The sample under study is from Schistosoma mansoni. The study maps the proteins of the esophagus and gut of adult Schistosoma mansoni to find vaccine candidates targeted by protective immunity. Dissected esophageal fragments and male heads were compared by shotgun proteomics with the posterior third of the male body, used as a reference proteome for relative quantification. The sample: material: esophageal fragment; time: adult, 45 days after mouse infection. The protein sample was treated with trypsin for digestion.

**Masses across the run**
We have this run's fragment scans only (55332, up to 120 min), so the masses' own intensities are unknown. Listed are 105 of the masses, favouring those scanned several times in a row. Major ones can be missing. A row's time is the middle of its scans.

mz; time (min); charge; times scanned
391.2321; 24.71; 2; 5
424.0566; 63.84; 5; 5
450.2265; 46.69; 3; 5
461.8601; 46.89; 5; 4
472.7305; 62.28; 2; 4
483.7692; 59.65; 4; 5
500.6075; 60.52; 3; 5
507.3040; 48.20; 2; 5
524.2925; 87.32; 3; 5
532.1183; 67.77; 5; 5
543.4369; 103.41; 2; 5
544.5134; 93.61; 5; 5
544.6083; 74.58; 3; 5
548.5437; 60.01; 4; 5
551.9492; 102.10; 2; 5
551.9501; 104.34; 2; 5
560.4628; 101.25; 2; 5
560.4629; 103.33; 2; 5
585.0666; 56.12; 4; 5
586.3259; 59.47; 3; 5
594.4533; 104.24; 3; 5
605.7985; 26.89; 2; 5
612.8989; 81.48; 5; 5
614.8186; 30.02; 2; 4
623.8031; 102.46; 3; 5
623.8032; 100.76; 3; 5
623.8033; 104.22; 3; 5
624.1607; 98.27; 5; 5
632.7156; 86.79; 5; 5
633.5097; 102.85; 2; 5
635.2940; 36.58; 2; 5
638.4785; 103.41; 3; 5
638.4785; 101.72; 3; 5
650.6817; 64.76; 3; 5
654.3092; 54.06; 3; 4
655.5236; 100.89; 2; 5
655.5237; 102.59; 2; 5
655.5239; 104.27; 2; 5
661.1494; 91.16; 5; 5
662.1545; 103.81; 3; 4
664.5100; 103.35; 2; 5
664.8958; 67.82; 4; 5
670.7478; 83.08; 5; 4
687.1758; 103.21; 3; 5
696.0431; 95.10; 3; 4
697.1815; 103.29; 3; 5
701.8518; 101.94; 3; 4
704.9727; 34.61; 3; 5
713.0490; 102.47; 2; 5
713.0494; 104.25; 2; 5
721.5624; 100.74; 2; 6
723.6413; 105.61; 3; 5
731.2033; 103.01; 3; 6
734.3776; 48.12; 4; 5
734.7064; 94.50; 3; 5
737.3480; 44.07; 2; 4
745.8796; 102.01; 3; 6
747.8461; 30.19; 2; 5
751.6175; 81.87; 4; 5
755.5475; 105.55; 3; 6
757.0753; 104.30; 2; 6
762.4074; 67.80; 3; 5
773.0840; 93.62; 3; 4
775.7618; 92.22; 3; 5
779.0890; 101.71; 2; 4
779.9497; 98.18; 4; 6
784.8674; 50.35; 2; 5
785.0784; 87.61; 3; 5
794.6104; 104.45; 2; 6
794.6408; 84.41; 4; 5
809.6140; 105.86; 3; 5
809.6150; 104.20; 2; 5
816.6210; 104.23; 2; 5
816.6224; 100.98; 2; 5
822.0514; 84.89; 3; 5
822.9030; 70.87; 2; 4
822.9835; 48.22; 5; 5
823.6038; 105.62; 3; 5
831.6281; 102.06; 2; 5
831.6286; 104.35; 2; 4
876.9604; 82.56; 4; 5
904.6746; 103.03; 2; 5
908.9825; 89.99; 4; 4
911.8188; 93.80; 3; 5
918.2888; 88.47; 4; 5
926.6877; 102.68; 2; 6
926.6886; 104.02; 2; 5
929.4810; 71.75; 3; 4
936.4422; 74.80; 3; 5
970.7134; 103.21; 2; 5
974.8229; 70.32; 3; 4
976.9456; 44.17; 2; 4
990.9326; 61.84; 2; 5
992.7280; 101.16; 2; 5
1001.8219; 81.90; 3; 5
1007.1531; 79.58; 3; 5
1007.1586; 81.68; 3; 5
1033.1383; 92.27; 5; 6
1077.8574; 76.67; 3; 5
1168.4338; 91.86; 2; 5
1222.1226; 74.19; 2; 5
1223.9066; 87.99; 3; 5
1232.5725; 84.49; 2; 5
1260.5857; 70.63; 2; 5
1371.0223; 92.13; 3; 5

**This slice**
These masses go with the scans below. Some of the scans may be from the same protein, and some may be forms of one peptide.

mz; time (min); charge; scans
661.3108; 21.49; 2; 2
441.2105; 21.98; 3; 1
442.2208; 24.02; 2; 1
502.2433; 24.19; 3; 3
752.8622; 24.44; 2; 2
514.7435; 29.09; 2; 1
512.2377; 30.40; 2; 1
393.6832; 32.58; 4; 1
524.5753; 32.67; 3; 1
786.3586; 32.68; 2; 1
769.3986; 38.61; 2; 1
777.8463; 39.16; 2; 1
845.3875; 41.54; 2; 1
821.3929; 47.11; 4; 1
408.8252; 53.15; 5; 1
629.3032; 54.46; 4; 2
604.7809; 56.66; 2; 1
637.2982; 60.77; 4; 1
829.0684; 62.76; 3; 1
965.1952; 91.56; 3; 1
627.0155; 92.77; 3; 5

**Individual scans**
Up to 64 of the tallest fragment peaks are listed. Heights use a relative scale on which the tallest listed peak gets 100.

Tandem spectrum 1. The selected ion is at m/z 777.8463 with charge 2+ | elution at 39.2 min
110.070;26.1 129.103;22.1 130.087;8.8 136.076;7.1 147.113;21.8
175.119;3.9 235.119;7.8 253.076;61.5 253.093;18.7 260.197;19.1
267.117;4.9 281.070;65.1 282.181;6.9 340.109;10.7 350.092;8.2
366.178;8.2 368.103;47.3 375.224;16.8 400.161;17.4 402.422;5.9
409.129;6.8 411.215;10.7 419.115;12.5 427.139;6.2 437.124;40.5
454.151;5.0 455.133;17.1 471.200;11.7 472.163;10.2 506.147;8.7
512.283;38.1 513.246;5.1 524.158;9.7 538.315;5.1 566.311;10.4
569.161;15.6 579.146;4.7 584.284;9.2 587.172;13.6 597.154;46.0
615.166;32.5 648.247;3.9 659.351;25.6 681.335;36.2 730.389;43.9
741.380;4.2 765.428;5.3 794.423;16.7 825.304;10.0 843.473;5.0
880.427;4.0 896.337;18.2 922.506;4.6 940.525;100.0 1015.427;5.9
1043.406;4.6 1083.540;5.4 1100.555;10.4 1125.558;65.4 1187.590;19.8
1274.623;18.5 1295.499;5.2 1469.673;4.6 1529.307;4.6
Peak annotations: 147.11 y1 +K, 260.20 y2 +L, 375.22 y3 +D, 512.28 y4 +H, 659.35 y5 +F, 730.39 y6 +A, 843.47 y7 +I, 940.53 y8 +P, 1100.56 y9 +C[Carbamidomethyl], 1187.59 y10 +S, 1274.62 y11 +S, 281.07 b2 +C[Pyro-carbamidomethyl]H, 368.10 b3 +S, 455.13 b4 +S, 615.17 b5 +C[Carbamidomethyl], 825.30 b7 +PI, 896.34 b8 +A, 1043.41 b9 +F, 1295.50 b11 +HD, 648.25 b11²⁺, 129.10 y1-H2O, 130.09 y1-NH3, 350.09 b3-H2O, 437.12 b4-H2O, 597.15 b5-H2O, 253.08 a2, 340.11 a3, 427.14 a4, 587.17 a5, 253.09 int. HD, 282.18 int. PIA, 366.18 int. HDL, 400.16 int. FHD, 471.20 int. AFHD, 472.16 int. HSSC[Carbamidomethyl], 513.25 int. FHDL, 566.31 int. PIAFH, 681.34 int. PIAFHD, 110.07 immonium H
Peptide: C[Pyro-carbamidomethyl]HSSC[Carbamidomethyl]PIAFHDLK
Confidence: 0.75
Could also be: something else 0.25
From: Putative actin-depolymerizing factor (G4VGX1), if the peptide is right

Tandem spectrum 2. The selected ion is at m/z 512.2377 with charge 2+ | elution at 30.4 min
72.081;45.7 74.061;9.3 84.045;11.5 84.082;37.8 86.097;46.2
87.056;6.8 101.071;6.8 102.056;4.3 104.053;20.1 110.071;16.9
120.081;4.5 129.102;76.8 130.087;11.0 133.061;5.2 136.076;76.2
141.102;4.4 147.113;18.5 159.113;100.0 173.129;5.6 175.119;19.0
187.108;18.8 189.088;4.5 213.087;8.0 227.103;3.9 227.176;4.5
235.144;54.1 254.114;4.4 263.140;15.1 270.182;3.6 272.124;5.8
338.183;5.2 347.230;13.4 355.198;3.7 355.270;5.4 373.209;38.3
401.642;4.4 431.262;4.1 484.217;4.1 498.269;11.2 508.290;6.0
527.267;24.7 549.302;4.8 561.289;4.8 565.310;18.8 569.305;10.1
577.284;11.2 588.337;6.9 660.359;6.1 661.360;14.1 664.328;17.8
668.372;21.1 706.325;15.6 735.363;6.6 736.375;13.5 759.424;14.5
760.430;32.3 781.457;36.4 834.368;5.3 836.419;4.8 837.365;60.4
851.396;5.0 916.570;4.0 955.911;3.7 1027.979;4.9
Peak annotations: 147.11 y1 +K, 347.23 y3 +SL, 577.28 y5 +DD, 706.33 y6 +E, 837.37 y7 +M, 187.11 b2 +SV, 129.10 y1-H2O, 130.09 y1-NH3, 159.11 a2, 72.08 immonium V, 84.05 immonium E-H2O, 84.08 immonium K-NH3, 86.10 immonium L/I, 102.06 immonium E, 104.05 immonium M
Peptide: SVMEDDSLK
Confidence: 0.99
From: Ras-associating domain-containing protein (A0A3Q0KQU8)
Probably mixed in: IKIVAPPER/2 at m/z 511.82, with 175.12 y1, 355.27 b3, 498.27 y4, 569.31 y5, 668.37 y6, 781.46 y7

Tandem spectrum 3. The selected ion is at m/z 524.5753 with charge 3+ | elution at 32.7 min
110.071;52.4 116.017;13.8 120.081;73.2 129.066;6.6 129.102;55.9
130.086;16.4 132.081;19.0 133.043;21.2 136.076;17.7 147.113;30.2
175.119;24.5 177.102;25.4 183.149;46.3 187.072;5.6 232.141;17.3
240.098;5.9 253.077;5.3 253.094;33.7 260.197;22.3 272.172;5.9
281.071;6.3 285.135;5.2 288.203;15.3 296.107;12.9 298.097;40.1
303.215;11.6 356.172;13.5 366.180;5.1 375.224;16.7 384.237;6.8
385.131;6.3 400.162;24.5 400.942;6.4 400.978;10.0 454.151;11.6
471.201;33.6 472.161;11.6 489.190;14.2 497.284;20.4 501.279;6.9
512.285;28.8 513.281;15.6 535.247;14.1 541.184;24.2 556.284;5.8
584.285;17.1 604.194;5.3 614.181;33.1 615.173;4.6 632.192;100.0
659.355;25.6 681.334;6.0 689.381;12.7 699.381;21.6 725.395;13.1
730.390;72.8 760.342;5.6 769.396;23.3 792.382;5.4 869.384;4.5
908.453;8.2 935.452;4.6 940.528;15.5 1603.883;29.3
Peak annotations: 147.11 y1 +K, 260.20 y2 +L, 375.22 y3 +D, 512.29 y4 +H, 659.36 y5 +F, 730.39 y6 +A, 940.53 y8 +PI, 298.10 b2 +C[Carbamidomethyl]H, 385.13 b3 +S, 472.16 b4 +S, 632.19 b5 +C[Carbamidomethyl], 129.10 y1-H2O, 130.09 y1-NH3, 454.15 b4-H2O, 614.18 b5-H2O, 133.04 a1, 604.19 a5, 253.09 int. HD, 285.14 int. FH, 356.17 int. AFH, 366.18 int. HDL, 400.16 int. FHD, 471.20 int. AFHD, 681.33 int. PIAFHD, 110.07 immonium H, 120.08 immonium F
Peptide: C[Carbamidomethyl]HSSC[Carbamidomethyl]PIAFHDLK
Confidence: 0.99
From: Putative actin-depolymerizing factor (G4VGX1)
Probably mixed in: RQVEQQLNESLVK/3 at m/z 524.29, with 384.24 b3, 513.28 b4, 689.38 y6, 769.40 b6

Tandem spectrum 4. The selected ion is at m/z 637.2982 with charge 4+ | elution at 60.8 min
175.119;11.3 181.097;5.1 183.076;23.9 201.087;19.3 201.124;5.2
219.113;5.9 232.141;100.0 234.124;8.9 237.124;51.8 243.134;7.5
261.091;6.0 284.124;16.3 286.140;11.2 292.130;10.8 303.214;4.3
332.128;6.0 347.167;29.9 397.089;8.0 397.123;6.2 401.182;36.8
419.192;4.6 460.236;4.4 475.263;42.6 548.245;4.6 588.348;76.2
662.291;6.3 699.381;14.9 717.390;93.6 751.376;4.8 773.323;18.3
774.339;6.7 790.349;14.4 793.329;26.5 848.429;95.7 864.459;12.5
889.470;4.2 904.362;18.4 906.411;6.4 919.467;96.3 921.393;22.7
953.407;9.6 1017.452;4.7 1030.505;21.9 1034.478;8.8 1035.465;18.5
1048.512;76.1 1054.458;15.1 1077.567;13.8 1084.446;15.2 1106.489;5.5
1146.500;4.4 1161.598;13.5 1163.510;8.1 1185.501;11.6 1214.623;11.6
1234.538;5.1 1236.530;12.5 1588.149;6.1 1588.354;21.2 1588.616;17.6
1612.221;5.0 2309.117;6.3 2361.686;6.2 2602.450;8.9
Peak annotations: 175.12 y1 +R, 232.14 y2 +G, 347.17 y3 +D, 475.26 y4 +K, 588.35 y5 +L, 717.39 y6 +E, 848.43 y7 +M, 919.47 y8 +A, 460.24 y8²⁺, 1048.51 y9 +E, 1161.60 y10 +I, 201.09 b2 +EA, 699.38 y6-H2O, 1030.51 y9-H2O, 183.08 b2-H2O, 284.12 b3-H2O, 1236.53 b10-H2O, 243.13 int. IE, 261.09 int. ME, 292.13 int. YQ, 332.13 int. EAM, 401.18 int. RED, 548.25 int. FRED
Peptide: EATYQNFREDMIEAMELKDGR
Confidence: 0.99
From: Putative actin-depolymerizing factor (G4VGX1)

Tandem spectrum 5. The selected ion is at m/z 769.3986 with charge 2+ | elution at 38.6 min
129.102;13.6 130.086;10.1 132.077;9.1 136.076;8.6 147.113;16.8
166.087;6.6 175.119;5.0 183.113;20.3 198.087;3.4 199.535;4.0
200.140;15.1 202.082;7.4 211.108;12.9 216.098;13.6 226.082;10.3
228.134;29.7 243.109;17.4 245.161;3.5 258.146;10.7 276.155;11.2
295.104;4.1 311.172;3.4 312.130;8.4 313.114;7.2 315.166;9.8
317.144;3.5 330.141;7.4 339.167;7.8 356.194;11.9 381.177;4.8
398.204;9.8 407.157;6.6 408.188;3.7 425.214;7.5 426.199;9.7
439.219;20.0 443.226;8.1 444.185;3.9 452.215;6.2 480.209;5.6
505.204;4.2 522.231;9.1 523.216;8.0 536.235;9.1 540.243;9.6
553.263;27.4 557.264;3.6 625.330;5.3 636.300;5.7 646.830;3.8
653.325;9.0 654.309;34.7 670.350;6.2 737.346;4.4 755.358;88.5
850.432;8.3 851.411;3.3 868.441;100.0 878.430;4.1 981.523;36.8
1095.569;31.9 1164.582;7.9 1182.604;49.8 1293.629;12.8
Peak annotations: 147.11 y1 +K, 276.16 y2 +E, 439.22 y3 +Y, 553.26 y4 +N, 654.31 y5 +T, 755.36 y6 +T, 868.44 y7 +I, 981.52 y8 +I, 1095.57 y9 +N, 1182.60 y10 +S, 228.13 b2 +LN, 356.19 b3 +Q, 443.23 b4 +S, 557.26 b5 +N, 670.35 b6 +I, 129.10 y1-H2O, 130.09 y1-NH3, 258.15 y2-H2O, 536.24 y4-NH3, 636.30 y5-H2O, 737.35 y6-H2O, 850.43 y7-H2O, 851.41 y7-NH3, 1164.58 y10-H2O, 1293.63 y11-NH3, 646.83 y11-H2O²⁺, 211.11 b2-NH3, 339.17 b3-NH3, 425.21 b4-H2O, 426.20 b4-NH3, 540.24 b5-NH3, 653.33 b6-NH3, 200.14 a2, 198.09 int. QS-H2O, 202.08 int. SN, 216.10 int. QS, 243.11 int. NQ, 312.13 int. NQS-H2O, 315.17 int. SNI, 317.14 int. TTN, 330.14 int. NQS, 407.16 int. NYE, 444.19 int. NQSN, 480.21 int. TTNY, 136.08 immonium Y
Peptide: LNQSNIITTNYEK
Confidence: 0.99
From: Ras-associating domain-containing protein (A0A3Q0KQU8)

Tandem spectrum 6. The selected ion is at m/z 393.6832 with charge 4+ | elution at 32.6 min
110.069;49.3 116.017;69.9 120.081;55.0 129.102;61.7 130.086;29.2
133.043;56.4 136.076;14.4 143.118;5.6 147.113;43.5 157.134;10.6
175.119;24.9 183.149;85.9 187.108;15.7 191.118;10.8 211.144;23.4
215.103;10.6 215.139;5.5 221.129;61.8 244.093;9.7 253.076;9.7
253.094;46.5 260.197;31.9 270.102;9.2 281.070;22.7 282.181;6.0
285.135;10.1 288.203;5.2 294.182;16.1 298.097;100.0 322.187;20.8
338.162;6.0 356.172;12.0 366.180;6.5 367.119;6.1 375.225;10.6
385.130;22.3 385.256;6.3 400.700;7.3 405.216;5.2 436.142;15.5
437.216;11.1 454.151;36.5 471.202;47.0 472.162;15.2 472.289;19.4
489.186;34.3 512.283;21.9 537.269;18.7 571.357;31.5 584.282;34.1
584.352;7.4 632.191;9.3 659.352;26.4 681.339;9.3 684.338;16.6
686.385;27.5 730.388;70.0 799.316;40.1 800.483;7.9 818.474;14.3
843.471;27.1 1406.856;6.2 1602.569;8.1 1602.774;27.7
The same neutral mass as scan 3, in a different charge state and at about the same time. Shared peaks include scan 3's b4, b5, y1, y2, y3, y4, y5 and y6.
Peak annotations: 147.11 y1 +K, 260.20 y2 +L, 375.23 y3 +D, 512.28 y4 +H, 659.35 y5 +F, 730.39 y6 +A, 843.47 y7 +I, 298.10 b2 +C[Carbamidomethyl]H, 385.13 b3 +S, 472.16 b4 +S, 632.19 b5 +C[Carbamidomethyl], 129.10 y1-H2O, 130.09 y1-NH3, 367.12 b3-H2O, 454.15 b4-H2O, 133.04 a1, 270.10 a2, 282.18 int. PIA, 356.17 int. AFH, 366.18 int. HDL, 471.20 int. AFHD, 681.34 int. PIAFHD, 120.08 immonium F
Peptide: C[Carbamidomethyl]HSSC[Carbamidomethyl]PIAFHDLK
Confidence: 0.99
From: Putative actin-depolymerizing factor (G4VGX1)

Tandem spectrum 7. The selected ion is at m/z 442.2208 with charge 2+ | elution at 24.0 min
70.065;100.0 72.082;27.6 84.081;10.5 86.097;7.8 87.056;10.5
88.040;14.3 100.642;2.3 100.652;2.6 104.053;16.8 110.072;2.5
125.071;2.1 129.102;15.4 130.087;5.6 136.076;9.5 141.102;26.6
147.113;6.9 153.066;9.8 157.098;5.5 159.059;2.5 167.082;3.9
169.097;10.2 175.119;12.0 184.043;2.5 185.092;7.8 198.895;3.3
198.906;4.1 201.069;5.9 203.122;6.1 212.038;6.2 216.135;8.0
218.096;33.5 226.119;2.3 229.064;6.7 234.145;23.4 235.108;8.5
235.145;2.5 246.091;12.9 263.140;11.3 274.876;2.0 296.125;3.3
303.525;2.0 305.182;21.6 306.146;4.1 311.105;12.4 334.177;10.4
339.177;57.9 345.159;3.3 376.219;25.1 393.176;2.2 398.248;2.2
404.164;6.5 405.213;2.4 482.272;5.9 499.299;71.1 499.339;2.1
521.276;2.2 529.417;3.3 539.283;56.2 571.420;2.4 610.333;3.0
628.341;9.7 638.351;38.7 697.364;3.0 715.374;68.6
Peak annotations: 147.11 y1 +K, 234.15 y2 +S, 305.18 y3 +A, 376.22 y4 +A, 539.28 y5 +Y, 638.35 y6 +V, 246.09 b2 +NM, 345.16 b3 +V, 129.10 y1-H2O, 130.09 y1-NH3, 216.14 y2-H2O, 521.28 y5-H2O, 229.06 b2-NH3, 87.06 a1, 218.10 a2, 306.15 int. YAA, 334.18 int. VYA, 393.18 int. YAAS, 405.21 int. VYAA, 72.08 immonium V, 84.08 immonium K-NH3, 104.05 immonium M, 136.08 immonium Y
Peptide: NMVYAASK
Confidence: 0.99
From: Putative actin-depolymerizing factor (G4VGX1)

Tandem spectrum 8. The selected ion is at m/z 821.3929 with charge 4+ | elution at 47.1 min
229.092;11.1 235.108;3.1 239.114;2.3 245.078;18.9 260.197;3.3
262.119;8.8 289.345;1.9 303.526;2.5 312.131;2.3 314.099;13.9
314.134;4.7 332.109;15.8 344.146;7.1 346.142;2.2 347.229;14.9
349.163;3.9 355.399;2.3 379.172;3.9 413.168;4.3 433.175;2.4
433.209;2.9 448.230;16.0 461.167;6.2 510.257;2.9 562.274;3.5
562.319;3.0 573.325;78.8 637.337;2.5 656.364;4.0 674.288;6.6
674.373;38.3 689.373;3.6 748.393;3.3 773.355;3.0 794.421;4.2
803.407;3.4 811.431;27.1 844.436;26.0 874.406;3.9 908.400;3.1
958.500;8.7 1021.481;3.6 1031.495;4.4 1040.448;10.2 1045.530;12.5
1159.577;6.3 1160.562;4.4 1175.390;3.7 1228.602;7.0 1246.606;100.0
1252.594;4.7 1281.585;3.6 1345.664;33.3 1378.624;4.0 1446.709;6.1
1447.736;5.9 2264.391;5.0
Peak annotations: 260.20 y2 +IK, 347.23 y3 +S, 573.33 y5 +PE, 674.37 y6 +T, 811.43 y7 +H, 958.50 y8 +F, 1045.53 y9 +S, 1159.58 y10 +N, 1246.61 y11 +S, 1345.66 y12 +V, 344.15 b3 +VDE, 1040.45 b9, 1252.59 b11 +VI, 656.36 y6-H2O, 1228.60 y11-H2O, 413.17 b4-H2O, 229.09 int. NN, 235.11 int. SF, 239.11 int. HT, 245.08 int. DE, 262.12 int. FN, 314.10 int. DES-H2O, 314.13 int. PES, 332.11 int. DES, 349.16 int. PNH, 448.23 int. PNHV, 689.37 int. PNHVIQ
Peptide: VDESFNPNHVIQNNNNTVSNSFHTPESIK
Confidence: 0.99
From: Ras-associating domain-containing protein (A0A3Q0KQU8)

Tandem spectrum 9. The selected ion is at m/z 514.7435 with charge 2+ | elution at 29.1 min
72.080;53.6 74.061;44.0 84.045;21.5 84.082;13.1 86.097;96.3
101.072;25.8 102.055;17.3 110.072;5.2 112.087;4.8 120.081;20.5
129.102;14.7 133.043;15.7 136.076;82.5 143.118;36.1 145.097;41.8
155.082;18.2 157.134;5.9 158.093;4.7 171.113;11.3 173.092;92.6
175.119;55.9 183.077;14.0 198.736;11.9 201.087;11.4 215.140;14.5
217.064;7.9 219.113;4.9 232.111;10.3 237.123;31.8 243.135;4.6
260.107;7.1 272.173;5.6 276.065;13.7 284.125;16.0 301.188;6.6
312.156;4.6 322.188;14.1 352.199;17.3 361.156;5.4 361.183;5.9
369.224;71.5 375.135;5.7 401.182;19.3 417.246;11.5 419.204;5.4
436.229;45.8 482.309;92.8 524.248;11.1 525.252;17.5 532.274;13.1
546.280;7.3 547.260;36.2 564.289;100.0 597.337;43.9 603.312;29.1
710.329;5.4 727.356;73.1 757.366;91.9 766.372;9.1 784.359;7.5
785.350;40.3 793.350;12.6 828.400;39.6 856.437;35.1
Peak annotations: 175.12 y1 +R, 322.19 y2 +F, 436.23 y3 +N, 564.29 y4 +Q, 727.36 y5 +Y, 828.40 y6 +T, 201.09 b2 +EA, 158.09 y1-NH3, 419.20 y3-NH3, 546.28 y4-H2O, 547.26 y4-NH3, 710.33 y5-NH3, 183.08 b2-H2O, 284.13 b3-H2O, 102.06 a1, 173.09 a2, 74.06 immonium T, 84.05 immonium E-H2O, 101.07 immonium Q, 112.09 immonium R-NH3, 120.08 immonium F, 136.08 immonium Y
Peptide: EATYQNFR
Confidence: 0.99
From: Putative actin-depolymerizing factor (G4VGX1)
Probably mixed in: TAVC[Carbamidomethyl]DIPPR/2 at m/z 514.76, with 272.17 y2, 369.22 y3, 482.31 y4, 597.34 y5, 757.37 y6, 856.44 y7

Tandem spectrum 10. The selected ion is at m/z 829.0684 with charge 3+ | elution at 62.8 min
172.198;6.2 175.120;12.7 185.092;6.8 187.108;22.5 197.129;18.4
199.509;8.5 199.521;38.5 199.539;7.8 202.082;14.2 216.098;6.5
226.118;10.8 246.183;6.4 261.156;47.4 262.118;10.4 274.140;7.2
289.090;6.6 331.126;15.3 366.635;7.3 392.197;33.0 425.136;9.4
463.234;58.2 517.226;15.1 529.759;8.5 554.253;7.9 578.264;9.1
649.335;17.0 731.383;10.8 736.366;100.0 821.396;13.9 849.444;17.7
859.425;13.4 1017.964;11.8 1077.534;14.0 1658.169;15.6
Peak annotations: 261.16 y2 +NK, 392.20 y3 +M, 463.23 y4 +A, 649.34 y6 +SV, 736.37 y7 +S, 849.44 y8 +L, 1077.53 y10 +NN, 187.11 b2 +SV, 274.14 b3 +S, 517.23 b5 +NE, 185.09 int. SP, 197.13 int. PV, 202.08 int. SN, 262.12 int. FN, 331.13 int. SNE
Peptide: SVSNESSSPVLSSFNNLSSVAMNK
Confidence: 0.90
From: Ras-associating domain-containing protein (A0A3Q0KQU8)

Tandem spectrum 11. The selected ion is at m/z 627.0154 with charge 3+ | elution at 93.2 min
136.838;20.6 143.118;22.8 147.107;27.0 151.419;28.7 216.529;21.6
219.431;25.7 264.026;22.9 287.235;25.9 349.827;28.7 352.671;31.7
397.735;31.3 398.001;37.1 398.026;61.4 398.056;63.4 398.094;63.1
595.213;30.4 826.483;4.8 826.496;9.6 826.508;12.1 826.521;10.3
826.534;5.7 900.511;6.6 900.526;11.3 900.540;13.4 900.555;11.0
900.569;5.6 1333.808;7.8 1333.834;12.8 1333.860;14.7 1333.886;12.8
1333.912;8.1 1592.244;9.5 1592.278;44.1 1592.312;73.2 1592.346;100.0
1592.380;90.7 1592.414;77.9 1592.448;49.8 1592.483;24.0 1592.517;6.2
Peak annotations: no assignments
Peptide: no reliable match

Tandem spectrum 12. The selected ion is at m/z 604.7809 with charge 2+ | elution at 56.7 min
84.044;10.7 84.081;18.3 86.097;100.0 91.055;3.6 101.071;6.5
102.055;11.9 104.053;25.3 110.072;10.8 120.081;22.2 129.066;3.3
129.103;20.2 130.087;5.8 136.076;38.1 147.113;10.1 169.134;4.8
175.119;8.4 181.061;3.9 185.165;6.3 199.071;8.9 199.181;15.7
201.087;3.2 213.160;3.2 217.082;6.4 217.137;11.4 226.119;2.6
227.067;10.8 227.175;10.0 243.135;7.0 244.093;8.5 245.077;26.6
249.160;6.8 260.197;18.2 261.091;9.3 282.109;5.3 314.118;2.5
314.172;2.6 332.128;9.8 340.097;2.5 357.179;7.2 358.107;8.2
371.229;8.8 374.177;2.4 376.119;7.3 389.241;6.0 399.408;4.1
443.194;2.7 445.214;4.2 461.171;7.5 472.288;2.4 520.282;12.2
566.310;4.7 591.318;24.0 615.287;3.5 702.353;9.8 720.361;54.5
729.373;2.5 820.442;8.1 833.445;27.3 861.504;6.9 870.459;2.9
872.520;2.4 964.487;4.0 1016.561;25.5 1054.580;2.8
Peak annotations: 147.11 y1 +K, 260.20 y2 +L, 389.24 y3 +E, 520.28 y4 +M, 591.32 y5 +A, 720.36 y6 +E, 833.45 y7 +I, 964.49 y8 +M, 245.08 b2 +ED, 376.12 b3 +M, 129.10 y1-H2O, 130.09 y1-NH3, 371.23 y3-H2O, 702.35 y6-H2O, 227.07 b2-H2O, 358.11 b3-H2O, 102.06 a1, 217.08 a2, 201.09 int. EA, 243.14 int. IE, 261.09 int. ME, 314.12 int. EAM-H2O, 314.17 int. IEA, 332.13 int. EAM, 374.18 int. MIE, 445.21 int. MIEA, 461.17 int. EAME, 84.04 immonium E-H2O, 84.08 immonium K-NH3, 86.10 immonium L/I, 104.05 immonium M
Peptide: EDMIEAMELK
Confidence: 0.99
From: Putative actin-depolymerizing factor (G4VGX1)

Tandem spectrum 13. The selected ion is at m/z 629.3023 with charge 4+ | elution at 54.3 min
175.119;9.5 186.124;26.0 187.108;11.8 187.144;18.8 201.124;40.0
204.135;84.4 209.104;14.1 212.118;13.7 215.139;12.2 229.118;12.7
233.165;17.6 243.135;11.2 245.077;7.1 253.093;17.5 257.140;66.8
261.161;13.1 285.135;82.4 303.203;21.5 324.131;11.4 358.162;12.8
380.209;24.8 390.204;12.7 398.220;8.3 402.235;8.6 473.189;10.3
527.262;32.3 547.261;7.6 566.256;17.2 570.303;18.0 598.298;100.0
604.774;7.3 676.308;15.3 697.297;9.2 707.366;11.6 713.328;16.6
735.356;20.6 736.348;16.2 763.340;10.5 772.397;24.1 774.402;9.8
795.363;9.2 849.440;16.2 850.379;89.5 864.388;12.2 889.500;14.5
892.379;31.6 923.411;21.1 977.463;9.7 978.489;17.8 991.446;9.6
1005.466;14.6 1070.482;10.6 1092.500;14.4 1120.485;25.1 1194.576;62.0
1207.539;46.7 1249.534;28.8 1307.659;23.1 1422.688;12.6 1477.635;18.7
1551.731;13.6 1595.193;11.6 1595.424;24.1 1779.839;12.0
Peak annotations: 204.14 y2 +GK, 303.20 y3 +V, 1194.58 y10, 1307.66 y11 +I, 1422.69 y12 +D, 1551.73 y13 +E, 1779.84 y15 +DL, 285.14 b2 +HF, 398.22 b3 +L, 527.26 b4 +E, 598.30 b5 +A, 735.36 b6 +H, 850.38 b7 +D, 1207.54 b10 +LED, 186.12 y2-H2O, 187.11 y2-NH3, 380.21 b3-H2O, 257.14 a2, 570.30 a5, 707.37 a6, 201.12 int. IS, 209.10 int. AH, 215.14 int. LE-CO, 229.12 int. DL, 233.17 int. FL-CO, 243.14 int. LE, 245.08 int. ED, 253.09 int. HD, 261.16 int. FL, 324.13 int. AHD, 358.16 int. DLE, 390.20 int. FLE, 473.19 int. DLED, 547.26 int. ERFN
Peptide: HFLEAHDLEDISEERFNEVGK
Confidence: 0.99
From: Putative actin-depolymerizing factor (G4VGX1)

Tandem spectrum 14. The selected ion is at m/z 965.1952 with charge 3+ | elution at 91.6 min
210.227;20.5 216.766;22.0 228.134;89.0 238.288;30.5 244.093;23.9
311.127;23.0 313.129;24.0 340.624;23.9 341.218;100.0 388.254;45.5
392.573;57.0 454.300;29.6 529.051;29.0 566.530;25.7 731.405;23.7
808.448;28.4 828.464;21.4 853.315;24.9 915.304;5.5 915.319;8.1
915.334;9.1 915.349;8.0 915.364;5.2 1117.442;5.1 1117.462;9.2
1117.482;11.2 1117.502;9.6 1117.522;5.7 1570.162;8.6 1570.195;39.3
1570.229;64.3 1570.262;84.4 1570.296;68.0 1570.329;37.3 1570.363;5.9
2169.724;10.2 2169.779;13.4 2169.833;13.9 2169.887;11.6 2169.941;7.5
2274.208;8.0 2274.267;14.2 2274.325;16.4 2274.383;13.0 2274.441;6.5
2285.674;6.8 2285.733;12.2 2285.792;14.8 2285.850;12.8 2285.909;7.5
Peak annotations: 388.25 y4, 808.45 y8, 228.13 b2 +NL, 341.22 b3 +I, 454.30 b4 +I, 731.41 b6 +NY
Peptide: NLIINYIPTSITDADLTNLFSSVGAIK
Confidence: 0.60
Could also be: something else 0.40
From: Elav (Embryonic lethal, abnormal vision,drosophila)-like protein (A0A3Q0KTK6), if the peptide is right

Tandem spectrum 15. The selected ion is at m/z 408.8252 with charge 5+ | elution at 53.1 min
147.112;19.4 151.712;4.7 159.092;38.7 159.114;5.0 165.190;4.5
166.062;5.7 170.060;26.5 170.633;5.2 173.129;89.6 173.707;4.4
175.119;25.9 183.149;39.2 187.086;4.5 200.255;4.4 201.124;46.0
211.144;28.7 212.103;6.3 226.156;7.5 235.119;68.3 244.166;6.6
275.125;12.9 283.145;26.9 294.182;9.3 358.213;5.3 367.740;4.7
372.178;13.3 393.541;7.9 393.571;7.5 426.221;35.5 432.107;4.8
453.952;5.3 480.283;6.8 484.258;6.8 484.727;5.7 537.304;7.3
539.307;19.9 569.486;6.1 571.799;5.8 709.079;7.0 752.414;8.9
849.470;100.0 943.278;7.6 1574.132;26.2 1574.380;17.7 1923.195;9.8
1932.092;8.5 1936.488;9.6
Peak annotations: 175.12 y1 +R, 426.22 y3 +HN, 539.31 y4 +L, 752.41 y6 +NV, 849.47 y7 +P, 201.12 b2 +SL, 173.13 a2, 358.21 int. PIF, 372.18 int. PHH
Peptide: SLVPIFYPHHPNVLHNR
Confidence: 0.90
From: Ras-associating domain-containing protein (A0A3Q0KQU8)

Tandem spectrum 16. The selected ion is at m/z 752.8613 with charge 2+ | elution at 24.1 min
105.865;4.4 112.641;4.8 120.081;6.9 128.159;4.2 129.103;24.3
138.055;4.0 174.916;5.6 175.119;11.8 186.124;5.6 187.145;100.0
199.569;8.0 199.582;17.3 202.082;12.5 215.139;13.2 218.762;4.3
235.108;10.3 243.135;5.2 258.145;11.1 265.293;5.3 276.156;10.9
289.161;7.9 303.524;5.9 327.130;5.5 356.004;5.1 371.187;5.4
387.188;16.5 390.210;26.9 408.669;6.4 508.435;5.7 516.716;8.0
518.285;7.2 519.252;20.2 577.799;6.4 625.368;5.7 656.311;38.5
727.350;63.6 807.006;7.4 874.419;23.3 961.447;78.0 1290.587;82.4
Peak annotations: 175.12 y1 +R, 289.16 y2 +N, 390.21 y3 +T, 519.25 y4 +E, 656.31 y5 +H, 727.35 y6 +A, 874.42 y7 +F, 961.45 y8 +S, 1290.59 y11 +SNQ, 215.14 b2 +TI, 187.15 a2, 202.08 int. SN, 235.11 int. SF, 120.08 immonium F
Peptide: TISNQSFAHETNR
Confidence: 0.99
From: Ras-associating domain-containing protein (A0A3Q0KQU8)

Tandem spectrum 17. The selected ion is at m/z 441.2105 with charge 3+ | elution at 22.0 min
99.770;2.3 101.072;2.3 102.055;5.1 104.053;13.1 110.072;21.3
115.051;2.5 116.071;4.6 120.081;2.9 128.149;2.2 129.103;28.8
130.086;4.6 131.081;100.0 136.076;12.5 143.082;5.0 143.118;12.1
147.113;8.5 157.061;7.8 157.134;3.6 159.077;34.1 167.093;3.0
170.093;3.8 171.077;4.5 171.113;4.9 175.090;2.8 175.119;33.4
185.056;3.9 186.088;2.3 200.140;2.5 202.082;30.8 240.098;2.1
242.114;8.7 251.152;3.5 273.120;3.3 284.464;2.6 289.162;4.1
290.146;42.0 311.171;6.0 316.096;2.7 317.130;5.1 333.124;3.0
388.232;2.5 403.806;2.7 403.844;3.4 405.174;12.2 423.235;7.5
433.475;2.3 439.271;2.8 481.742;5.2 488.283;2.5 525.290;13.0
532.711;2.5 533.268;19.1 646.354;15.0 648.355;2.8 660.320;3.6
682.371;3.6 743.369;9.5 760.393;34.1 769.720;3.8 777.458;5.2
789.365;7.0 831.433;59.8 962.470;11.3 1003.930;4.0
Peak annotations: 175.12 y1 +R, 290.15 y2 +D, 405.17 y3 +D, 533.27 y4 +K, 646.35 y5 +I, 760.39 y6 +N, 831.43 y7 +A, 962.47 y8 +M, 481.74 y8²⁺, 159.08 b2 +SA, 789.37 b8, 273.12 y2-NH3, 743.37 y6-NH3, 131.08 a2, 186.09 int. AN, 202.08 int. SN, 317.13 int. NMA, 333.12 int. SNM, 104.05 immonium M
Peptide: SASNMANIKDDR
Confidence: 0.99
From: Ras-associating domain-containing protein (A0A3Q0KQU8)

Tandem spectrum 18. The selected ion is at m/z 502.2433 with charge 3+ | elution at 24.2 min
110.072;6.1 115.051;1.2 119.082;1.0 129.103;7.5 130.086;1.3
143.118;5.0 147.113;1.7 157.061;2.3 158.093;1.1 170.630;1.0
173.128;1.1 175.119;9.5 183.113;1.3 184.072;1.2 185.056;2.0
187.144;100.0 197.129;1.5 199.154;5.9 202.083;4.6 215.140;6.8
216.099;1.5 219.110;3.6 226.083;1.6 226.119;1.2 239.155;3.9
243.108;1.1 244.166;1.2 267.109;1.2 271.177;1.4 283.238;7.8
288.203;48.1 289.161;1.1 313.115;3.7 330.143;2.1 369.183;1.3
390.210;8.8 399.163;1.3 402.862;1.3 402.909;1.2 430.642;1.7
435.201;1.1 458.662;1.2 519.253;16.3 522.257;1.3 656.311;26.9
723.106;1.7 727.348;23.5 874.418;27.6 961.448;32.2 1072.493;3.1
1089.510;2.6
Same neutral mass as scan 16, at another charge and at about the same time. The peaks in common include that scan's y1, y2, y3, y4, y5, y6, y7 and y8.
Peak annotations: 175.12 y1 +R, 289.16 y2 +N, 390.21 y3 +T, 519.25 y4 +E, 656.31 y5 +H, 727.35 y6 +A, 874.42 y7 +F, 961.45 y8 +S, 1089.51 y9 +Q, 215.14 b2 +TI, 158.09 y1-NH3, 197.13 b2-H2O, 187.14 a2, 184.07 int. SN-H2O, 202.08 int. SN, 216.10 int. QS, 243.11 int. NQ, 267.11 int. HE, 330.14 int. SNQ, 110.07 immonium H
Peptide: TISNQSFAHETNR
Confidence: 0.99
From: Ras-associating domain-containing protein (A0A3Q0KQU8)

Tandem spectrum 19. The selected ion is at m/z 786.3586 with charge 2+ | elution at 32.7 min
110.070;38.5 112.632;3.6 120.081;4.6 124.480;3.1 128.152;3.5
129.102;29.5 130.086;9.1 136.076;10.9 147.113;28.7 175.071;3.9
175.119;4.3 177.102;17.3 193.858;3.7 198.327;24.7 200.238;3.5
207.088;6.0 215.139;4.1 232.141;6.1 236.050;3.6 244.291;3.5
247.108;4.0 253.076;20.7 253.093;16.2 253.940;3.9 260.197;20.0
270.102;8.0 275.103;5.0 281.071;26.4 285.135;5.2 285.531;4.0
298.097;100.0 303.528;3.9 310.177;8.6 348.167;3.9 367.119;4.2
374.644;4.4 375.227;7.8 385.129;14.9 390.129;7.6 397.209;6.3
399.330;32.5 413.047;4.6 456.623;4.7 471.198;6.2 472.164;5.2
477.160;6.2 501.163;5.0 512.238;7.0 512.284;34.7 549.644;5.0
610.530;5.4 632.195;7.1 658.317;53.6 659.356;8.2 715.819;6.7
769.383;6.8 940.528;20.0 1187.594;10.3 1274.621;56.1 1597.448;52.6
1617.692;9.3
Same neutral mass as scan 6, in a different charge state and at about the same time. Recurring here: that scan's b3, b4, b5, y1, y2, y3, y4 and y5.
Peak annotations: 147.11 y1 +K, 260.20 y2 +L, 375.23 y3 +D, 512.28 y4 +H, 659.36 y5 +F, 940.53 y8 +PIA, 1187.59 y10 +SC[Carbamidomethyl], 1274.62 y11 +S, 298.10 b2 +C[Carbamidomethyl]H, 385.13 b3 +S, 472.16 b4 +S, 632.20 b5 +C[Carbamidomethyl], 129.10 y1-H2O, 130.09 y1-NH3, 367.12 b3-H2O, 270.10 a2, 175.07 int. SS, 253.09 int. HD, 285.14 int. FH, 471.20 int. AFHD, 110.07 immonium H, 120.08 immonium F
Peptide: C[Carbamidomethyl]HSSC[Carbamidomethyl]PIAFHDLK
Confidence: 0.99
From: Putative actin-depolymerizing factor (G4VGX1)

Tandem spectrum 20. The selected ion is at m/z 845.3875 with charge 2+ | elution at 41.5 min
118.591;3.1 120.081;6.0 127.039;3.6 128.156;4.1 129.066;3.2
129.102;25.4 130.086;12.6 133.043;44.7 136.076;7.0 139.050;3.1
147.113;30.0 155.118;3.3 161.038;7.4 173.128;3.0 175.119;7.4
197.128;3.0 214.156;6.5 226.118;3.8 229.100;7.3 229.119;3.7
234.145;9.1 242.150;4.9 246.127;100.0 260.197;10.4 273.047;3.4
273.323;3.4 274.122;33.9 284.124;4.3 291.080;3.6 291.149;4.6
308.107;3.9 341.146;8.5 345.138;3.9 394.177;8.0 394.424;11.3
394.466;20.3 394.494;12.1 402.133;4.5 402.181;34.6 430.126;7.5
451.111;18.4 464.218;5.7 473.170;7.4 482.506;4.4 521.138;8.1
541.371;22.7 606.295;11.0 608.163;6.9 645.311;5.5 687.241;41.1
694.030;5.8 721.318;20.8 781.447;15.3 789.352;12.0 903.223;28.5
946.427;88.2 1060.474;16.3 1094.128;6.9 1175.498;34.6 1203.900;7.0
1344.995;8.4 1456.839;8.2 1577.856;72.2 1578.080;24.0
Peak annotations: 147.11 y1 +K, 260.20 y2 +I, 606.30 y5 +C[Carbamidomethyl]AD, 721.32 y6 +D, 946.43 y8 +PQ, 1060.47 y9 +N, 1175.50 y10 +D, 274.12 b2 +C[Carbamidomethyl]I, 402.18 b3 +Q, 129.10 y1-H2O, 130.09 y1-NH3, 133.04 a1, 246.13 a2, 214.16 int. IQ-CO, 226.12 int. PQ, 229.12 int. LD, 242.15 int. IQ, 341.15 int. PQD, 687.24 int. PQDC[Carbamidomethyl]AD
Peptide: C[Carbamidomethyl]IQLDNPQDC[Carbamidomethyl]ADIK
Confidence: 0.90
From: Ras-associating domain-containing protein (A0A3Q0KQU8)

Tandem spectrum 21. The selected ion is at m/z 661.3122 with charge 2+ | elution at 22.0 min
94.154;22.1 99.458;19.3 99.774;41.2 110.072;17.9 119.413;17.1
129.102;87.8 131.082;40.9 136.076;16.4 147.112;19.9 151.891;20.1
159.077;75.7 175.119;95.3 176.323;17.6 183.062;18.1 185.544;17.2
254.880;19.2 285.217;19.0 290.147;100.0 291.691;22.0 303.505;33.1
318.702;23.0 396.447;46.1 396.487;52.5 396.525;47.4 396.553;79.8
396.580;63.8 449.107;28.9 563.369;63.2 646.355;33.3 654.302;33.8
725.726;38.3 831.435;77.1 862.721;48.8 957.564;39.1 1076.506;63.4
The same neutral mass as scan 17, at another charge and at about the same time. The peaks in common include that scan's b2, y1, y2, y5 and y7.
Peak annotations: 175.12 y1 +R, 290.15 y2 +D, 646.36 y5 +IKD, 831.44 y7 +AN, 159.08 b2 +SA, 131.08 a2
Peptide: SASNMANIKDDR
Confidence: 0.99
From: Ras-associating domain-containing protein (A0A3Q0KQU8)

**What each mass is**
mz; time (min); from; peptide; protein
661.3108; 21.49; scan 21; SASNMANIKDDR; Ras-associating domain-containing protein (A0A3Q0KQU8)
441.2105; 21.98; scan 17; SASNMANIKDDR; Ras-associating domain-containing protein (A0A3Q0KQU8)
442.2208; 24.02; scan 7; NMVYAASK; Putative actin-depolymerizing factor (G4VGX1)
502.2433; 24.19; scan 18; TISNQSFAHETNR; Ras-associating domain-containing protein (A0A3Q0KQU8)
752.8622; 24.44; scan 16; TISNQSFAHETNR; Ras-associating domain-containing protein (A0A3Q0KQU8)
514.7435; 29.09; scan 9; EATYQNFR; Putative actin-depolymerizing factor (G4VGX1)
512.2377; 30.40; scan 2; SVMEDDSLK; Ras-associating domain-containing protein (A0A3Q0KQU8)
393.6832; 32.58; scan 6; C[Carbamidomethyl]HSSC[Carbamidomethyl]PIAFHDLK; Putative actin-depolymerizing factor (G4VGX1)
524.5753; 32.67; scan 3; C[Carbamidomethyl]HSSC[Carbamidomethyl]PIAFHDLK; Putative actin-depolymerizing factor (G4VGX1)
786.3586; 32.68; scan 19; C[Carbamidomethyl]HSSC[Carbamidomethyl]PIAFHDLK; Putative actin-depolymerizing factor (G4VGX1)
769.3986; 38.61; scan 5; LNQSNIITTNYEK; Ras-associating domain-containing protein (A0A3Q0KQU8)
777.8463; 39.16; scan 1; C[Pyro-carbamidomethyl]HSSC[Carbamidomethyl]PIAFHDLK (uncertain); Putative actin-depolymerizing factor (G4VGX1), if the peptide is right
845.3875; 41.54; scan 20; C[Carbamidomethyl]IQLDNPQDC[Carbamidomethyl]ADIK; Ras-associating domain-containing protein (A0A3Q0KQU8)
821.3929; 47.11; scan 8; VDESFNPNHVIQNNNNTVSNSFHTPESIK; Ras-associating domain-containing protein (A0A3Q0KQU8)
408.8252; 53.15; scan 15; SLVPIFYPHHPNVLHNR; Ras-associating domain-containing protein (A0A3Q0KQU8)
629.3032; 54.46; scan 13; HFLEAHDLEDISEERFNEVGK; Putative actin-depolymerizing factor (G4VGX1)
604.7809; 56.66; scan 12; EDMIEAMELK; Putative actin-depolymerizing factor (G4VGX1)
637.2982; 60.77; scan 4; EATYQNFREDMIEAMELKDGR; Putative actin-depolymerizing factor (G4VGX1)
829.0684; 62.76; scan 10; SVSNESSSPVLSSFNNLSSVAMNK; Ras-associating domain-containing protein (A0A3Q0KQU8)
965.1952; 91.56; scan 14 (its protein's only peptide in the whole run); NLIINYIPTSITDADLTNLFSSVGAIK (uncertain); Elav (Embryonic lethal, abnormal vision,drosophila)-like protein (A0A3Q0KTK6), if the peptide is right (rests on one peptide)
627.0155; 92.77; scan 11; unassigned; -

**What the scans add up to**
- Scans 2, 5, 8, 10, 15, 16, 17, 18, 20 and 21: 8 peptides of Ras-associating domain-containing protein (A0A3Q0KQU8). These scans cover residues 65-81, 99-112, 239-250, 480-492, 557-580, 608-620, 786-794 and 843-871 of its 1052 residues.
- Scans 3, 4, 6, 7, 9, 12, 13 and 19: 6 peptides of Putative actin-depolymerizing factor (G4VGX1). These scans cover residues 7-19, 46-66, 96-103 and 115-135 of its 140 residues. Scan 1 may belong here too.